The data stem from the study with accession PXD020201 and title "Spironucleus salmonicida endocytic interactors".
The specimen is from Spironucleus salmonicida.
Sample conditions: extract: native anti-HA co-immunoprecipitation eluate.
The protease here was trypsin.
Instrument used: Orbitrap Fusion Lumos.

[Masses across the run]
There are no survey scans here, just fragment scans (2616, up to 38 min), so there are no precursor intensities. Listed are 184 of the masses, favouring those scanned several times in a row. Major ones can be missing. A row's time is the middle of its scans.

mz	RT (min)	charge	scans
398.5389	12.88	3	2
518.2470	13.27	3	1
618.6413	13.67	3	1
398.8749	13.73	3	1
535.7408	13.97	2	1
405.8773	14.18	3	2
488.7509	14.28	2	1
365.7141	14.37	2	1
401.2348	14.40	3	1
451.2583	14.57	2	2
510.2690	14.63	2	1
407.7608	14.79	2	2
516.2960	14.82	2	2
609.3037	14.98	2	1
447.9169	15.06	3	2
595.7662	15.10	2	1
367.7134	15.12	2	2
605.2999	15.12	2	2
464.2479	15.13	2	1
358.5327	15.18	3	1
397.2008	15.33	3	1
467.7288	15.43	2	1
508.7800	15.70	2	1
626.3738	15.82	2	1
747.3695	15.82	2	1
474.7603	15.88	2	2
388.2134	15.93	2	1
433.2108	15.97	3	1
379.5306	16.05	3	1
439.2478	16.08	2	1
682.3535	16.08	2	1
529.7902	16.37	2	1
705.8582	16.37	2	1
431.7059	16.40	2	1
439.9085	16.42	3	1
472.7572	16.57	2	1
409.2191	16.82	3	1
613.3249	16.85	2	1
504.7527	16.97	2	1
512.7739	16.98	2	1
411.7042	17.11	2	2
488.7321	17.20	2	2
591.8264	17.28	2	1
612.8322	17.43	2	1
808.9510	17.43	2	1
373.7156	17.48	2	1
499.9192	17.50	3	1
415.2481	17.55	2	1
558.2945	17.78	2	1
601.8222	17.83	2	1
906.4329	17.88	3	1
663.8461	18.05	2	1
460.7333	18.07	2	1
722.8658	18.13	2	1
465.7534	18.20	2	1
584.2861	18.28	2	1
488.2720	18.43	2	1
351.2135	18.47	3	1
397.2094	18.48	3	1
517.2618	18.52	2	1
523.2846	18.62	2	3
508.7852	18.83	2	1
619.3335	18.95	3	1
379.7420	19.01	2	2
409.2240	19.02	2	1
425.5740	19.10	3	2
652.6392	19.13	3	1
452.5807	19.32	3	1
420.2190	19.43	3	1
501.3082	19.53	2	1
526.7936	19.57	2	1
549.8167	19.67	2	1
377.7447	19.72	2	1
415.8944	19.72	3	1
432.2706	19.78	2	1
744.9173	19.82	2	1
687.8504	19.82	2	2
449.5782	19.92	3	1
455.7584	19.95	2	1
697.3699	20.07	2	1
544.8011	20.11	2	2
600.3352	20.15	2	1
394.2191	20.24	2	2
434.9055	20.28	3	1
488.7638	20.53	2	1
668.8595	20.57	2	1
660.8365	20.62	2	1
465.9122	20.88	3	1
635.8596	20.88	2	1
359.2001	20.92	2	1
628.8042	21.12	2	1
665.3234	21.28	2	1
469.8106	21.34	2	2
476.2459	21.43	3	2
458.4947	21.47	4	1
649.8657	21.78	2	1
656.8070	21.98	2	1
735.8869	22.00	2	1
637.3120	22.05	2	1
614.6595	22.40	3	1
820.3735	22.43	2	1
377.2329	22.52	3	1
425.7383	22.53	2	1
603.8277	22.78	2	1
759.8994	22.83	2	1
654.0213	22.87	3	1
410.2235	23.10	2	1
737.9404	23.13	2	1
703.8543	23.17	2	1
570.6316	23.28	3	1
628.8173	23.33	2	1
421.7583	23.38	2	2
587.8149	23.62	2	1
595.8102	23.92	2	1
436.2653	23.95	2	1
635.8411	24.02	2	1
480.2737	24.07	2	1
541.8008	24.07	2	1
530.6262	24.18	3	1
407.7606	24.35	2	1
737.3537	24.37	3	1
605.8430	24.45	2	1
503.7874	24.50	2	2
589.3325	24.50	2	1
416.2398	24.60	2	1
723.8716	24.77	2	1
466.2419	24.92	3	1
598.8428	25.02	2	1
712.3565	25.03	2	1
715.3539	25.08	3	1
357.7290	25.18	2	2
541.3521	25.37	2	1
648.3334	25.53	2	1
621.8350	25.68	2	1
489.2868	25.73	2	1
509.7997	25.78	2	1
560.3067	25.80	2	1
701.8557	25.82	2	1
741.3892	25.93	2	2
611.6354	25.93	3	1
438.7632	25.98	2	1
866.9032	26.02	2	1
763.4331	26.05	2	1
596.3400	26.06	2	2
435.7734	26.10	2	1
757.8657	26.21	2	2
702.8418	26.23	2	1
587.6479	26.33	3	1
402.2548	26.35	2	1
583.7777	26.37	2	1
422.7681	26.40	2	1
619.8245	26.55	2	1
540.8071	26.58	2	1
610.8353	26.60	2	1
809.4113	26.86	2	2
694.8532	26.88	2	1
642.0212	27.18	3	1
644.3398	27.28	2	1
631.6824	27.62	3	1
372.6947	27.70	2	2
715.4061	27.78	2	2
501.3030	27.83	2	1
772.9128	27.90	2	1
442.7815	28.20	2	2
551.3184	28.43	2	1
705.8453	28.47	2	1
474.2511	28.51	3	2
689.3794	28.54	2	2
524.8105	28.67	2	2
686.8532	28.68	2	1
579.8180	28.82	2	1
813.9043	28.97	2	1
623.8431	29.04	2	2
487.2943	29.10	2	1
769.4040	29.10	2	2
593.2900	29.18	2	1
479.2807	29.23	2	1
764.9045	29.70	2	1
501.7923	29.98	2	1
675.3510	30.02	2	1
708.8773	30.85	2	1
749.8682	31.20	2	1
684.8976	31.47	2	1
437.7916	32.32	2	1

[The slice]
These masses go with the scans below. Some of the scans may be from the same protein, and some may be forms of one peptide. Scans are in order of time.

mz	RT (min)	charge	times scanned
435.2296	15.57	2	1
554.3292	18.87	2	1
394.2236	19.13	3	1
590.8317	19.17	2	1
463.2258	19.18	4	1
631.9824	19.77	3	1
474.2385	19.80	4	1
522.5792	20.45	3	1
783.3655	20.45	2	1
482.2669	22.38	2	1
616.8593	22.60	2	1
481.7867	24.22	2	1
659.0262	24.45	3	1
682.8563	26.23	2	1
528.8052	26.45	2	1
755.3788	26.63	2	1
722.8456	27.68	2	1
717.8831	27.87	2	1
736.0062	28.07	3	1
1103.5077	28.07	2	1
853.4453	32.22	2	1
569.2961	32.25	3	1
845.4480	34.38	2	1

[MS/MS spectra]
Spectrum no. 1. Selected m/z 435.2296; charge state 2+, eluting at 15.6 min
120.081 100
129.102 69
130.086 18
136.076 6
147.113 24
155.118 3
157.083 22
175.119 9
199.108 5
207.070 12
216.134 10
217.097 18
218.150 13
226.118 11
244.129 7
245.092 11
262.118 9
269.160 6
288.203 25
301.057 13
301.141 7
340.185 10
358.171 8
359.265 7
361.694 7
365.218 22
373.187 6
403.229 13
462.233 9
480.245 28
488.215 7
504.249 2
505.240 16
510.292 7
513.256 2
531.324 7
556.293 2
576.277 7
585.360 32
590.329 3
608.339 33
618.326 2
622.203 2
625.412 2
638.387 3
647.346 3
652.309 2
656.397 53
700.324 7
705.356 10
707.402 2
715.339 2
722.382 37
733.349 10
First choice: FNKDFAK
Chance of being right: 0.99
Peak assignments:
mz,ion
147.113,y1
218.150,y2
365.218,y3
480.245,y4
608.339,y5
722.382,y6
361.694,y6^2
262.118,b2
505.240,b4
652.309,b5
129.102,y1-H2O
130.086,y1-NH3
462.233,y4-H2O
590.329,y5-H2O
705.356,y6-NH3
245.092,b2-NH3
373.187,b3-NH3
488.215,b4-NH3
216.134,int(KD-CO)
244.129,int(KD)
358.171,int(NKD)
120.081,imm F

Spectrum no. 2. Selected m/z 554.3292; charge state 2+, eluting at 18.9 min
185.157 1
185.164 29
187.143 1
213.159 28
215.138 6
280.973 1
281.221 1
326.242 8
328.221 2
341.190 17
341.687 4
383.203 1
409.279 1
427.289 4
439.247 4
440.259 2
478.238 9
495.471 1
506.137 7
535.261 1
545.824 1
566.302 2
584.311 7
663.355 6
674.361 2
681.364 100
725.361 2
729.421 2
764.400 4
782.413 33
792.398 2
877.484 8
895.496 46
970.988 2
First choice: VILTPGSVHGK
Chance of being right: 0.99
Peak assignments:
mz,ion
341.190,y3
440.259,y4
584.311,y6
681.364,y7
782.413,y8
895.496,y9
213.159,b2
326.242,b3
427.289,b4
566.302,y6-H2O
663.355,y7-H2O
764.400,y8-H2O
877.484,y9-H2O
439.247,y9-H2O^2
409.279,b4-H2O
185.164,a2
187.143,int(LT-CO)
215.138,int(LT)
328.221,int(ILT)
478.238,int(PGSVH)
535.261,int(PGSVHG)

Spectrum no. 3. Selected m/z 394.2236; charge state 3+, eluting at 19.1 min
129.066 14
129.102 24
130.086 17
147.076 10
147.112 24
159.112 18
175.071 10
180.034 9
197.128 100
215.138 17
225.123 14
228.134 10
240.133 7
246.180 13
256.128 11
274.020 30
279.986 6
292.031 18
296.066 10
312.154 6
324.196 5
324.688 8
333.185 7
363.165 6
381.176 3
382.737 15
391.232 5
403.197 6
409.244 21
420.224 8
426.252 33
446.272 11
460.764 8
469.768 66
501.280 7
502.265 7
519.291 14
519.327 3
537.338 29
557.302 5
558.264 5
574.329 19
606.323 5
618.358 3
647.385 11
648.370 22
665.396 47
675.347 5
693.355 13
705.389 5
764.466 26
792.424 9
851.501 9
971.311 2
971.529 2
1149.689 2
First choice: ELSSVQKYVK
Chance of being right: 0.99
Peak assignments:
mz,ion
147.112,y1
246.180,y2
409.244,y3
537.338,y4
665.396,y5
764.466,y6
382.737,y6^2
851.501,y7
426.252,y7^2
469.768,y8^2
129.102,y1-H2O
130.086,y1-NH3
391.232,y3-H2O
519.327,y4-H2O
648.370,y5-NH3
324.688,y5-NH3^2
460.764,y8-H2O^2
225.123,b2-H2O
312.154,b3-H2O
215.138,a2
147.076,int(SS-CO)
175.071,int(SS)
228.134,int(VQ)
420.224,int(QKY)
519.291,int(VQKY)

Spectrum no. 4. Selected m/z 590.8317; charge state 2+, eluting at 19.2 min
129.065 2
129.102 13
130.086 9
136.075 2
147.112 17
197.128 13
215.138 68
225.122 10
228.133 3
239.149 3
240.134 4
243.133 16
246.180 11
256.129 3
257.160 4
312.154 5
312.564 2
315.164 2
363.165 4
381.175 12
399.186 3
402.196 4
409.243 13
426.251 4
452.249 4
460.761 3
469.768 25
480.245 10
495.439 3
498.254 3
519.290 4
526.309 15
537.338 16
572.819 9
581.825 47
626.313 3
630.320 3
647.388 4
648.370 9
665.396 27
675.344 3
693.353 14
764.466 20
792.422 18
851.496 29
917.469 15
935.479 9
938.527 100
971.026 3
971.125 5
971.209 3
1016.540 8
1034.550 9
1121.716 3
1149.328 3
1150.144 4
Same neutral mass as scan 3, at another charge and at about the same time. Recurring here: scan 3's y2, y3, y4, y5, y6, y7, y7^2 and y8^2.
First choice: ELSSVQKYVK
Chance of being right: 0.99
Peak assignments:
mz,ion
147.112,y1
246.180,y2
409.243,y3
537.338,y4
665.396,y5
764.466,y6
851.496,y7
426.251,y7^2
938.527,y8
469.768,y8^2
526.309,y9^2
243.133,b2
935.479,b8
1034.550,b9
129.102,y1-H2O
130.086,y1-NH3
648.370,y5-NH3
460.761,y8-H2O^2
225.122,b2-H2O
312.154,b3-H2O
399.186,b4-H2O
498.254,b5-H2O
626.313,b6-H2O
917.469,b8-H2O
1016.540,b9-H2O
215.138,a2
581.825,prec-H2O^2
228.133,int(VQ)
257.160,int(QK)
315.164,int(SVQ)
402.196,int(SSVQ)
519.290,int(VQKY)
136.075,imm Y

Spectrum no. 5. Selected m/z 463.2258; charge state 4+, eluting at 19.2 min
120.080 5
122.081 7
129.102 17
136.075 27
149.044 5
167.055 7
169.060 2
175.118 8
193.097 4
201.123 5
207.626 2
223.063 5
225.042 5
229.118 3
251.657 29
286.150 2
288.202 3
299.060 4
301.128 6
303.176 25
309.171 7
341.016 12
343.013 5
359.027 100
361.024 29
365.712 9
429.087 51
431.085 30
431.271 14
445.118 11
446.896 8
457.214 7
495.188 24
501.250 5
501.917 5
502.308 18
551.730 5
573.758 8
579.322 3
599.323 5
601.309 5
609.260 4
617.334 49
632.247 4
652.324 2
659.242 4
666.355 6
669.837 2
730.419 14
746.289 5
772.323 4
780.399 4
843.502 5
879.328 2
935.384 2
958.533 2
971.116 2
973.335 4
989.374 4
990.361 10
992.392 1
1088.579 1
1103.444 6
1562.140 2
First choice: QGYYHNEDLIDAKQR
Chance of being right: 0.99
Peak assignments:
mz,ion
175.118,y1
303.176,y2
431.271,y3
502.308,y4
251.657,y4^2
617.334,y5
309.171,y5^2
730.419,y6
365.712,y6^2
843.502,y7
958.533,y8
601.309,y10^2
669.837,y11^2
446.896,y11^3
501.250,y12^3
286.150,y2-NH3
207.626,y3-NH3^2
599.323,y5-H2O
169.060,b2-NH3
495.188,b4-NH3
632.247,b5-NH3
746.289,b6-NH3
989.374,b8-H2O
990.361,b8-NH3
1103.444,b9-NH3
551.730,b9-H2O^2
201.123,int(DL-CO)
229.118,int(DL)
301.128,int(YH)
136.075,imm Y

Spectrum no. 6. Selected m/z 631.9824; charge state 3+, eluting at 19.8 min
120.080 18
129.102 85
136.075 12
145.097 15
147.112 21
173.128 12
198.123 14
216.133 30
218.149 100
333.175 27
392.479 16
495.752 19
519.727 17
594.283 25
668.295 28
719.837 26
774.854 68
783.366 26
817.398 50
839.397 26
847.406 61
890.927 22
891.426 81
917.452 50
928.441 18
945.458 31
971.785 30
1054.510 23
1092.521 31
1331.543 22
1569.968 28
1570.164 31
First choice: ISKQGYYHNEDLIDAK
Chance of being right: 0.99
Peak assignments:
mz,ion
147.112,y1
218.149,y2
333.175,y3
917.452,y8
1054.510,y9
783.366,y13^2
847.406,y14^2
890.927,y15^2
594.283,y15^3
668.295,b11^2
129.102,y1-H2O
774.854,y13-NH3^2
173.128,a2
198.123,int(SK-H2O)
216.133,int(SK)
136.075,imm Y

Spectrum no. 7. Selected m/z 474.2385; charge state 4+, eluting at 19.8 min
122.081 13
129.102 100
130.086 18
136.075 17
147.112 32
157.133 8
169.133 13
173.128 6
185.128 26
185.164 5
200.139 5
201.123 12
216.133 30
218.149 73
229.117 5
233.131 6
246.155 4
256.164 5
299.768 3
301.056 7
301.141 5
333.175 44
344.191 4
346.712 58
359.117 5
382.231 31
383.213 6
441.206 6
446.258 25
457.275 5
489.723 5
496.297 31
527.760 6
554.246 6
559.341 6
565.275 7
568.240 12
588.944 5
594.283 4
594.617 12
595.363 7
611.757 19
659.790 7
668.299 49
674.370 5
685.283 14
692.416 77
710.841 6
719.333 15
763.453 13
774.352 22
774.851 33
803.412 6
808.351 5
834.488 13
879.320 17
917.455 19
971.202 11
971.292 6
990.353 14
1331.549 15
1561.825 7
Same neutral mass as scan 6, in a different charge state and at about the same time. Shared peaks include scan 6's b11^2, y1, y2, y3, y8 and y15^3.
First choice: ISKQGYYHNEDLIDAK
Chance of being right: 0.99
Peak assignments:
mz,ion
147.112,y1
218.149,y2
333.175,y3
446.258,y4
559.341,y5
674.370,y6
803.412,y7
917.455,y8
527.760,y9^2
719.333,y12^2
565.275,y14^3
594.283,y15^3
201.123,b2
457.275,b4
668.299,b11^2
129.102,y1-H2O
130.086,y1-NH3
200.139,y2-H2O
774.352,y13-H2O^2
774.851,y13-NH3^2
659.790,b11-NH3^2
173.128,a2
216.133,int(SK)
229.117,int(DL)
344.191,int(SKQ)
359.117,int(NED)
136.075,imm Y

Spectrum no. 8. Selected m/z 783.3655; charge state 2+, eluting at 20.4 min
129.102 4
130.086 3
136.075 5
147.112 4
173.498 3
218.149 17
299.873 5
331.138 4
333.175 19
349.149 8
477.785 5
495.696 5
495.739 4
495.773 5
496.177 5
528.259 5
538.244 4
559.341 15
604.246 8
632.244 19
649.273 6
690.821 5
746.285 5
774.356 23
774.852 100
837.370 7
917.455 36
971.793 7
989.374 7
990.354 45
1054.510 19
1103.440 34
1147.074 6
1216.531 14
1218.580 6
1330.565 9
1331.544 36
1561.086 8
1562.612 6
Compared with scan 5, the neutral mass is about 284.16 Da lighter. Moved by the same mass: that scan's y3 to 147.112 (y1 here), y4 to 218.149 (y2 here), y5 to 333.175 (y3 here), y7 to 559.341 (y5 here).
First choice: QGYYHNEDLIDAK
Chance of being right: 0.99
Peak assignments:
mz,ion
147.112,y1
218.149,y2
333.175,y3
559.341,y5
917.455,y8
1054.510,y9
690.821,y11^2
349.149,b3
649.273,b5
129.102,y1-H2O
130.086,y1-NH3
331.138,b3-H2O
632.244,b5-NH3
746.285,b6-NH3
989.374,b8-H2O
990.354,b8-NH3
1103.440,b9-NH3
1216.531,b10-NH3
1330.565,b11-H2O
1331.544,b11-NH3
774.356,prec-H2O^2
774.852,prec-NH3^2
496.177,int(HNED)
136.075,imm Y

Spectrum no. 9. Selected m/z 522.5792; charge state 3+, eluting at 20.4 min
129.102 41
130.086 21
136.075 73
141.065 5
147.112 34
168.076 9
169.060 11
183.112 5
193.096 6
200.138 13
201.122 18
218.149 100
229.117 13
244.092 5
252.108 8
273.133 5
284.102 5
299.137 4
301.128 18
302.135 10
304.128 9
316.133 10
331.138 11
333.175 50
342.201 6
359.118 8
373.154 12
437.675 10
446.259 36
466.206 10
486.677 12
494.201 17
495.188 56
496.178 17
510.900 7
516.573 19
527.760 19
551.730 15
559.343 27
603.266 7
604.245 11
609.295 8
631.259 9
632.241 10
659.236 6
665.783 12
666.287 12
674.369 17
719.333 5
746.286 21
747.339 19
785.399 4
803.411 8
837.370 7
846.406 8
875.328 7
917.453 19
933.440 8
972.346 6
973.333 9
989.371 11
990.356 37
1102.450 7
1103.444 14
Same neutral mass as scan 8, at another charge and at about the same time. Shared peaks include that scan's y1, y2, y3, y5 and y8.
First choice: QGYYHNEDLIDAK
Chance of being right: 0.99
Peak assignments:
mz,ion
147.112,y1
218.149,y2
333.175,y3
446.259,y4
559.343,y5
674.369,y6
803.411,y7
917.453,y8
527.760,y9^2
609.295,y10^2
719.333,y12^2
129.102,y1-H2O
130.086,y1-NH3
200.138,y2-H2O
201.122,y2-NH3
785.399,y7-H2O
168.076,b2-H2O
169.060,b2-NH3
331.138,b3-H2O
494.201,b4-H2O
495.188,b4-NH3
631.259,b5-H2O
632.241,b5-NH3
316.133,b5-H2O^2
746.286,b6-NH3
373.154,b6-H2O^2
875.328,b7-NH3
437.675,b7-H2O^2
989.371,b8-H2O
990.356,b8-NH3
1102.450,b9-H2O
1103.444,b9-NH3
551.730,b9-H2O^2
665.783,b11-H2O^2
516.573,prec-H2O^3
229.117,int(DL)
244.092,int(NE)
252.108,int(HN)
273.133,int(YH-CO)
301.128,int(YH)
342.201,int(DLI)
359.118,int(NED)
496.178,int(HNED)
136.075,imm Y
666.287,b11-H2O^2+i

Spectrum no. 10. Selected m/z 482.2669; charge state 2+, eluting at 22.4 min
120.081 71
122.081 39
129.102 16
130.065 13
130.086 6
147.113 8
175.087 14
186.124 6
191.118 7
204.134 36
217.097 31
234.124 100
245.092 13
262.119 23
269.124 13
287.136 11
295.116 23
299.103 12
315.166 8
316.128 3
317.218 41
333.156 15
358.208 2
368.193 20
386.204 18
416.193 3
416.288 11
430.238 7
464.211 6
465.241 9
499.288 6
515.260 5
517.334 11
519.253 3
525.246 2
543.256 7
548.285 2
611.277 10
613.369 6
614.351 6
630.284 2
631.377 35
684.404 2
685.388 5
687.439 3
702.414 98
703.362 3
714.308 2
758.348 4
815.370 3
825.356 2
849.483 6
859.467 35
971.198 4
First choice: NFANTVIGK
Chance of being right: 0.99
Peak assignments:
mz,ion
147.113,y1
204.134,y2
317.218,y3
416.288,y4
517.334,y5
631.377,y6
702.414,y7
849.483,y8
262.119,b2
333.156,b3
129.102,y1-H2O
130.086,y1-NH3
186.124,y2-H2O
613.369,y6-H2O
614.351,y6-NH3
684.404,y7-H2O
685.388,y7-NH3
245.092,b2-NH3
316.128,b3-NH3
630.284,b6-NH3
234.124,a2
269.124,int(ANT-H2O)
287.136,int(ANT)
315.166,int(NTV)
386.204,int(ANTV)
120.081,imm F
Apparently also in the isolation window: M(ox)GFFSSDR (2+), giving y4 464.211, y5 611.277, y6 758.348, y7 815.370

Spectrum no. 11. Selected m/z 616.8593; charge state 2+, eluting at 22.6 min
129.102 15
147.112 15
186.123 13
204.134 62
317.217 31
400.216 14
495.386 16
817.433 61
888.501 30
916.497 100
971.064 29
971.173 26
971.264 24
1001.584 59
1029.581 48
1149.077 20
Compared with scan 10, the neutral mass is about 269.18 Da heavier. The peaks in common include scan 10's y1, y2 and y3.
First choice: LRNFANTVIGK
Chance of being right: 0.90
Peak assignments:
mz,ion
147.112,y1
204.134,y2
317.217,y3
817.433,b7
916.497,b8
1029.581,b9
129.102,y1-H2O
186.123,y2-H2O
400.216,b7-H2O^2
888.501,a8
1001.584,a9

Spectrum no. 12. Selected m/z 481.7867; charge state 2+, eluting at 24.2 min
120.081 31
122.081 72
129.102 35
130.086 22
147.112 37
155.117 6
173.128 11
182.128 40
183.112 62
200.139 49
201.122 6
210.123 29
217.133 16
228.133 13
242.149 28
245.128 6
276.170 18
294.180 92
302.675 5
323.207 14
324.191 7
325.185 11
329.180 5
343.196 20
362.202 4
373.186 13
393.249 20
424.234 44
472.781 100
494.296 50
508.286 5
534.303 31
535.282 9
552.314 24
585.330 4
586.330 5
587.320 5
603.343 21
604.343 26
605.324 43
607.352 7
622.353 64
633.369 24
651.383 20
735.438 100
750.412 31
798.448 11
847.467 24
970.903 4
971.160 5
First choice: QVIQTVFK
Chance of being right: 0.99
Peak assignments:
mz,ion
147.112,y1
294.180,y2
393.249,y3
494.296,y4
622.353,y5
735.438,y6
228.133,b2
129.102,y1-H2O
130.086,y1-NH3
276.170,y2-H2O
604.343,y5-H2O
605.324,y5-NH3
302.675,y5-H2O^2
210.123,b2-H2O
323.207,b3-H2O
324.191,b3-NH3
552.314,b5-H2O
651.383,b6-H2O
798.448,b7-H2O
200.139,a2
472.781,prec-H2O^2
173.128,int(TV-CO)
183.112,int(TV-H2O)
201.122,int(TV)
242.149,int(IQ)
325.185,int(IQT-H2O)
329.180,int(QTV)
343.196,int(IQT)
120.081,imm F

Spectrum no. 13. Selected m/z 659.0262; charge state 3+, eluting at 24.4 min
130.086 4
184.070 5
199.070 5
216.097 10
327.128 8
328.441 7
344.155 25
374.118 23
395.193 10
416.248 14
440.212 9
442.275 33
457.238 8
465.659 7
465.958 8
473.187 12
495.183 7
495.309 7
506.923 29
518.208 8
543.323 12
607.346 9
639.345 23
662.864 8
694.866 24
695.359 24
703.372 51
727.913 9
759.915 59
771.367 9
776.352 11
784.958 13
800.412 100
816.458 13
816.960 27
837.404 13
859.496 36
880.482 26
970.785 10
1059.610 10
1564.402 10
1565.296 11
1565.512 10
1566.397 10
First choice: TNQLIQAM(ox)SLSTKTPLGR
Chance of being right: 0.99
Peak assignments:
mz,ion
442.275,y4
543.323,y5
859.496,y8
1059.610,y10
639.345,y12^2
703.372,y13^2
759.915,y14^2
816.458,y15^2
880.482,y16^2
216.097,b2
344.155,b3
457.238,b4
607.346,y12-CH4SO^2
694.866,y13-NH3^2
727.913,y14-CH4SO^2
199.070,b2-NH3
327.128,b3-NH3
440.212,b4-NH3

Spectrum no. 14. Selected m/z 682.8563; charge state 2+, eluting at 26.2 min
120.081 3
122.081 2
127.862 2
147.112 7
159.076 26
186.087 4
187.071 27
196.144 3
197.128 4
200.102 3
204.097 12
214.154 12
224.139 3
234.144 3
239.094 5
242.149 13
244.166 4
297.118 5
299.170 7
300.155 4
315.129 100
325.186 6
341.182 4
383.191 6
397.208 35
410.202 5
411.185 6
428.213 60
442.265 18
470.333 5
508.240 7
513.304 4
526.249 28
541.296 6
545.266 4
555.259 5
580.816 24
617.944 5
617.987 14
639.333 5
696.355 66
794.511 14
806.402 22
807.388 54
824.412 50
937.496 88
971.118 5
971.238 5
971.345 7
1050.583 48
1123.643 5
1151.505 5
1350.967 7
First choice: DAQLIQGLEYSK
Chance of being right: 0.99
Peak assignments:
mz,ion
147.112,y1
234.144,y2
397.208,y3
526.249,y4
639.333,y5
696.355,y6
824.412,y7
937.496,y8
1050.583,y9
187.071,b2
315.129,b3
428.213,b4
541.296,b5
508.240,y4-H2O
806.402,y7-H2O
807.388,y7-NH3
580.816,y10-H2O^2
297.118,b3-H2O
410.202,b4-H2O
411.185,b4-NH3
159.076,a2
513.304,a5
186.087,int(QG)
200.102,int(AQ)
214.154,int(QL-CO)
242.149,int(QL)
299.170,int(IQG)
300.155,int(GLE)

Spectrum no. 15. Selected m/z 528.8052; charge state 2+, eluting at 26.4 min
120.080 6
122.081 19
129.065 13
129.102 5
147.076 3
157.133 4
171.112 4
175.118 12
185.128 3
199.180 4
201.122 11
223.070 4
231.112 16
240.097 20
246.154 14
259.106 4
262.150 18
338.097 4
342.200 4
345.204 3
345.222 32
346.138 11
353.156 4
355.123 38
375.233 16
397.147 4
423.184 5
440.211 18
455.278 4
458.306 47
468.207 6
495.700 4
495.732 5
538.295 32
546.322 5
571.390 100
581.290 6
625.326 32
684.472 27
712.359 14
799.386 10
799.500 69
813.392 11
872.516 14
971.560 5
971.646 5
First choice: EQDILLVAR
Chance of being right: 0.99
Peak assignments:
mz,ion
175.118,y1
246.154,y2
345.222,y3
458.306,y4
571.390,y5
684.472,y6
799.500,y7
455.278,y8-H2O^2
240.097,b2-H2O
355.123,b3-H2O
468.207,b4-H2O
581.290,b5-H2O
171.112,int(VA)
342.200,int(DIL)

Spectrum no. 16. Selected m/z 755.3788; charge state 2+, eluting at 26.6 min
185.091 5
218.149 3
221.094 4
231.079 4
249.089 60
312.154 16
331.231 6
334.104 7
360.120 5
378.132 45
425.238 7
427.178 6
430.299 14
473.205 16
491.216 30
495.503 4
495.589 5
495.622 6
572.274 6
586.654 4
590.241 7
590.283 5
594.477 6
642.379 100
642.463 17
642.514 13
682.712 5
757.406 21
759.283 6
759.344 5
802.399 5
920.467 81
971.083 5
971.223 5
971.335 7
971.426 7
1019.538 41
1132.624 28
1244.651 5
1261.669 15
First choice: M(ox)TELVYDPDVIAK
Chance of being right: 0.99
Peak assignments:
mz,ion
218.149,y2
331.231,y3
430.299,y4
642.379,y6
757.406,y7
920.467,y8
1019.538,y9
1132.624,y10
1261.669,y11
249.089,b2
378.132,b3
491.216,b4
590.283,b5
185.091,b2-CH4SO
231.079,b2-H2O
360.120,b3-H2O
473.205,b4-H2O
572.274,b5-H2O
221.094,a2
312.154,int(PDV)
425.238,int(PDVI)
427.178,int(DPDV)

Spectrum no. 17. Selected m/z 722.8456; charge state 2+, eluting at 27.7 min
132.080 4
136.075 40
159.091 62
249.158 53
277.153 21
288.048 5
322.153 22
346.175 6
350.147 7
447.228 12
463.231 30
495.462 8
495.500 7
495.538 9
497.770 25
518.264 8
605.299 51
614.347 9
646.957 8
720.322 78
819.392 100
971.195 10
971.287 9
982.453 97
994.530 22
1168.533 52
First choice: YLWYVDSAGSQR
Chance of being right: 0.99
Peak assignments:
mz,ion
447.228,y4
518.264,y5
605.299,y6
720.322,y7
819.392,y8
982.453,y9
1168.533,y10
277.153,b2
463.231,b3
249.158,a2
322.153,int(WY-CO)
350.147,int(WY)
136.075,imm Y
159.091,imm W

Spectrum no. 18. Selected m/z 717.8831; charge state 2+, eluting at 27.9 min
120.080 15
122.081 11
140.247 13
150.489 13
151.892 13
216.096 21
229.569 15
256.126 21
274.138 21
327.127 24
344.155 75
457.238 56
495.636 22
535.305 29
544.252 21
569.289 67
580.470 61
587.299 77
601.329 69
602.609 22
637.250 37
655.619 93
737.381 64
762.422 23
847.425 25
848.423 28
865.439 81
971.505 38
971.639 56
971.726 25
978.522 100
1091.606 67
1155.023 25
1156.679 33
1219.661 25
Relative to scan 13, the neutral mass is about 540.31 Da lighter. Shared peaks include scan 13's b2, b3 and b4.
First choice: TNQLIQAMSLSTK
Chance of being right: 0.99
Peak assignments:
mz,ion
535.305,y5
737.381,y7
865.439,y8
978.522,y9
1091.606,y10
1219.661,y11
216.096,b2
344.155,b3
457.238,b4
847.425,y8-H2O
601.329,y11-H2O^2
327.127,b3-NH3

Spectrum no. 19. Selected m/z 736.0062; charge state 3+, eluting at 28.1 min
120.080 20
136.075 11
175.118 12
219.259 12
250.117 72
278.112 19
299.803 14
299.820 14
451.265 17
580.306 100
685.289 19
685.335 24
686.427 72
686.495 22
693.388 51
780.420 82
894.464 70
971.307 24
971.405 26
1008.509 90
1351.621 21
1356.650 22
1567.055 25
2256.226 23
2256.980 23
First choice: NYETENVSNFNNSIEYLR
Chance of being right: 0.99
Peak assignments:
mz,ion
175.118,y1
451.265,y3
580.306,y4
693.388,y5
780.420,y6
894.464,y7
1008.509,y8
1356.650,y11
278.112,b2
250.117,a2
120.080,imm F
136.075,imm Y

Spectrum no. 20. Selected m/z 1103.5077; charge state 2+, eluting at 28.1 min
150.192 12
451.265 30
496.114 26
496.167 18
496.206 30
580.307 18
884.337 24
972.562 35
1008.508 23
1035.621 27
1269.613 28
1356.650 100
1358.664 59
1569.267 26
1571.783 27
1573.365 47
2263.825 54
The same neutral mass as scan 19, at another charge and at about the same time. Shared peaks include scan 19's y3, y4, y8 and y11.
First choice: NYETENVSNFNNSIEYLR
Chance of being right: 0.90
Peak assignments:
mz,ion
451.265,y3
580.307,y4
1008.508,y8
1269.613,y10
1356.650,y11

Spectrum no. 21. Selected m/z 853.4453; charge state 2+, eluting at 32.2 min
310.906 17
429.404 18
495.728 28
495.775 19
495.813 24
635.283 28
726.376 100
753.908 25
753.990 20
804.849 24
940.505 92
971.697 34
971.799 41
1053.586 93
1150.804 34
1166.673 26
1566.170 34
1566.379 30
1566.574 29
First choice: TAGM(ox)YLITIPDELPR
Chance of being right: 0.90
Peak assignments:
mz,ion
726.376,y6
940.505,y8
1053.586,y9
1166.673,y10
635.283,b6-H2O

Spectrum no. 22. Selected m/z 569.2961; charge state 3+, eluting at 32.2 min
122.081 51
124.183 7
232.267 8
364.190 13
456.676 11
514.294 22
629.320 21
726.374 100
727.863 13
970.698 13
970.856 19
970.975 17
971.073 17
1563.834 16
First choice: TAGM(ox)YLITIPDELPR
Chance of being right: 0.60
Peak assignments:
mz,ion
514.294,y4
629.320,y5
726.374,y6

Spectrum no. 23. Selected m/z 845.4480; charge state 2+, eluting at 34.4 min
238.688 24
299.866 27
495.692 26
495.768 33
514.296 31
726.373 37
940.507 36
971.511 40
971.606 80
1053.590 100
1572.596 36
Compared with scan 21, this peptide measures about 15.99 Da lighter. Recurring here: scan 21's y6, y8 and y9.
First choice: TAGMYLITIPDELPR
Chance of being right: 0.90
Peak assignments:
mz,ion
514.296,y4
726.373,y6
940.507,y8
1053.590,y9

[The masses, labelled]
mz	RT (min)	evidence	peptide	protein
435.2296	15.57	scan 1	FNKDFAK	Clathrin heavy chain (V6LQ88)
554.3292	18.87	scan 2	VILTPGSVHGK	Clathrin heavy chain (V6LQ88)
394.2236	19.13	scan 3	ELSSVQKYVK	Clathrin heavy chain (V6LQ88)
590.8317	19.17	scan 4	ELSSVQKYVK	Clathrin heavy chain (V6LQ88)
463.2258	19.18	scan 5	QGYYHNEDLIDAKQR	Clathrin heavy chain (V6LQ88)
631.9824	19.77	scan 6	ISKQGYYHNEDLIDAK	Clathrin heavy chain (V6LQ88)
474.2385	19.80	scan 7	ISKQGYYHNEDLIDAK	Clathrin heavy chain (V6LQ88)
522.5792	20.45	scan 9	QGYYHNEDLIDAK	Clathrin heavy chain (V6LQ88)
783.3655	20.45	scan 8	QGYYHNEDLIDAK	Clathrin heavy chain (V6LQ88)
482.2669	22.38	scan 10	NFANTVIGK	Clathrin heavy chain (V6LQ88)
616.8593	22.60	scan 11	LRNFANTVIGK	Clathrin heavy chain (V6LQ88)
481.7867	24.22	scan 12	QVIQTVFK	Clathrin heavy chain (V6LQ88)
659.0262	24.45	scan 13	TNQLIQAM(ox)SLSTKTPLGR	Clathrin heavy chain (V6LQ88)
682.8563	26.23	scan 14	DAQLIQGLEYSK	Clathrin heavy chain (V6LQ88)
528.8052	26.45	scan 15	EQDILLVAR	Clathrin heavy chain (V6LQ88)
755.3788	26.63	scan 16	M(ox)TELVYDPDVIAK	Clathrin heavy chain (V6LQ88)
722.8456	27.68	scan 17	YLWYVDSAGSQR	Clathrin heavy chain (V6LQ88)
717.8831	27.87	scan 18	TNQLIQAMSLSTK	Clathrin heavy chain (V6LQ88)
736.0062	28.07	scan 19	NYETENVSNFNNSIEYLR	Clathrin heavy chain (V6LQ88)
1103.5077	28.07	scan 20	NYETENVSNFNNSIEYLR	Clathrin heavy chain (V6LQ88)
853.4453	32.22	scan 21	TAGM(ox)YLITIPDELPR	Clathrin heavy chain (V6LQ88)
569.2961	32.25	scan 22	TAGM(ox)YLITIPDELPR (uncertain)	Clathrin heavy chain (V6LQ88), if the peptide is right
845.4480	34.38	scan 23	TAGMYLITIPDELPR	Clathrin heavy chain (V6LQ88)

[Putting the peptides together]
- Scans 1, 2, 3, 4, 5, 6, 7, 8, 9, 10, 11, 12, 13, 14, 15, 16, 17, 18, 19, 20, 21 and 23: 17 peptides of Clathrin heavy chain (SS50377_14164, V6LQ88). These scans cover residues 83-100, 146-157, 551-561, 791-799, 1140-1150, 1167-1189, 1291-1323, 1452-1466, 1514-1525 and 1618-1635 of its 1865 residues. Scan 22 may belong here too.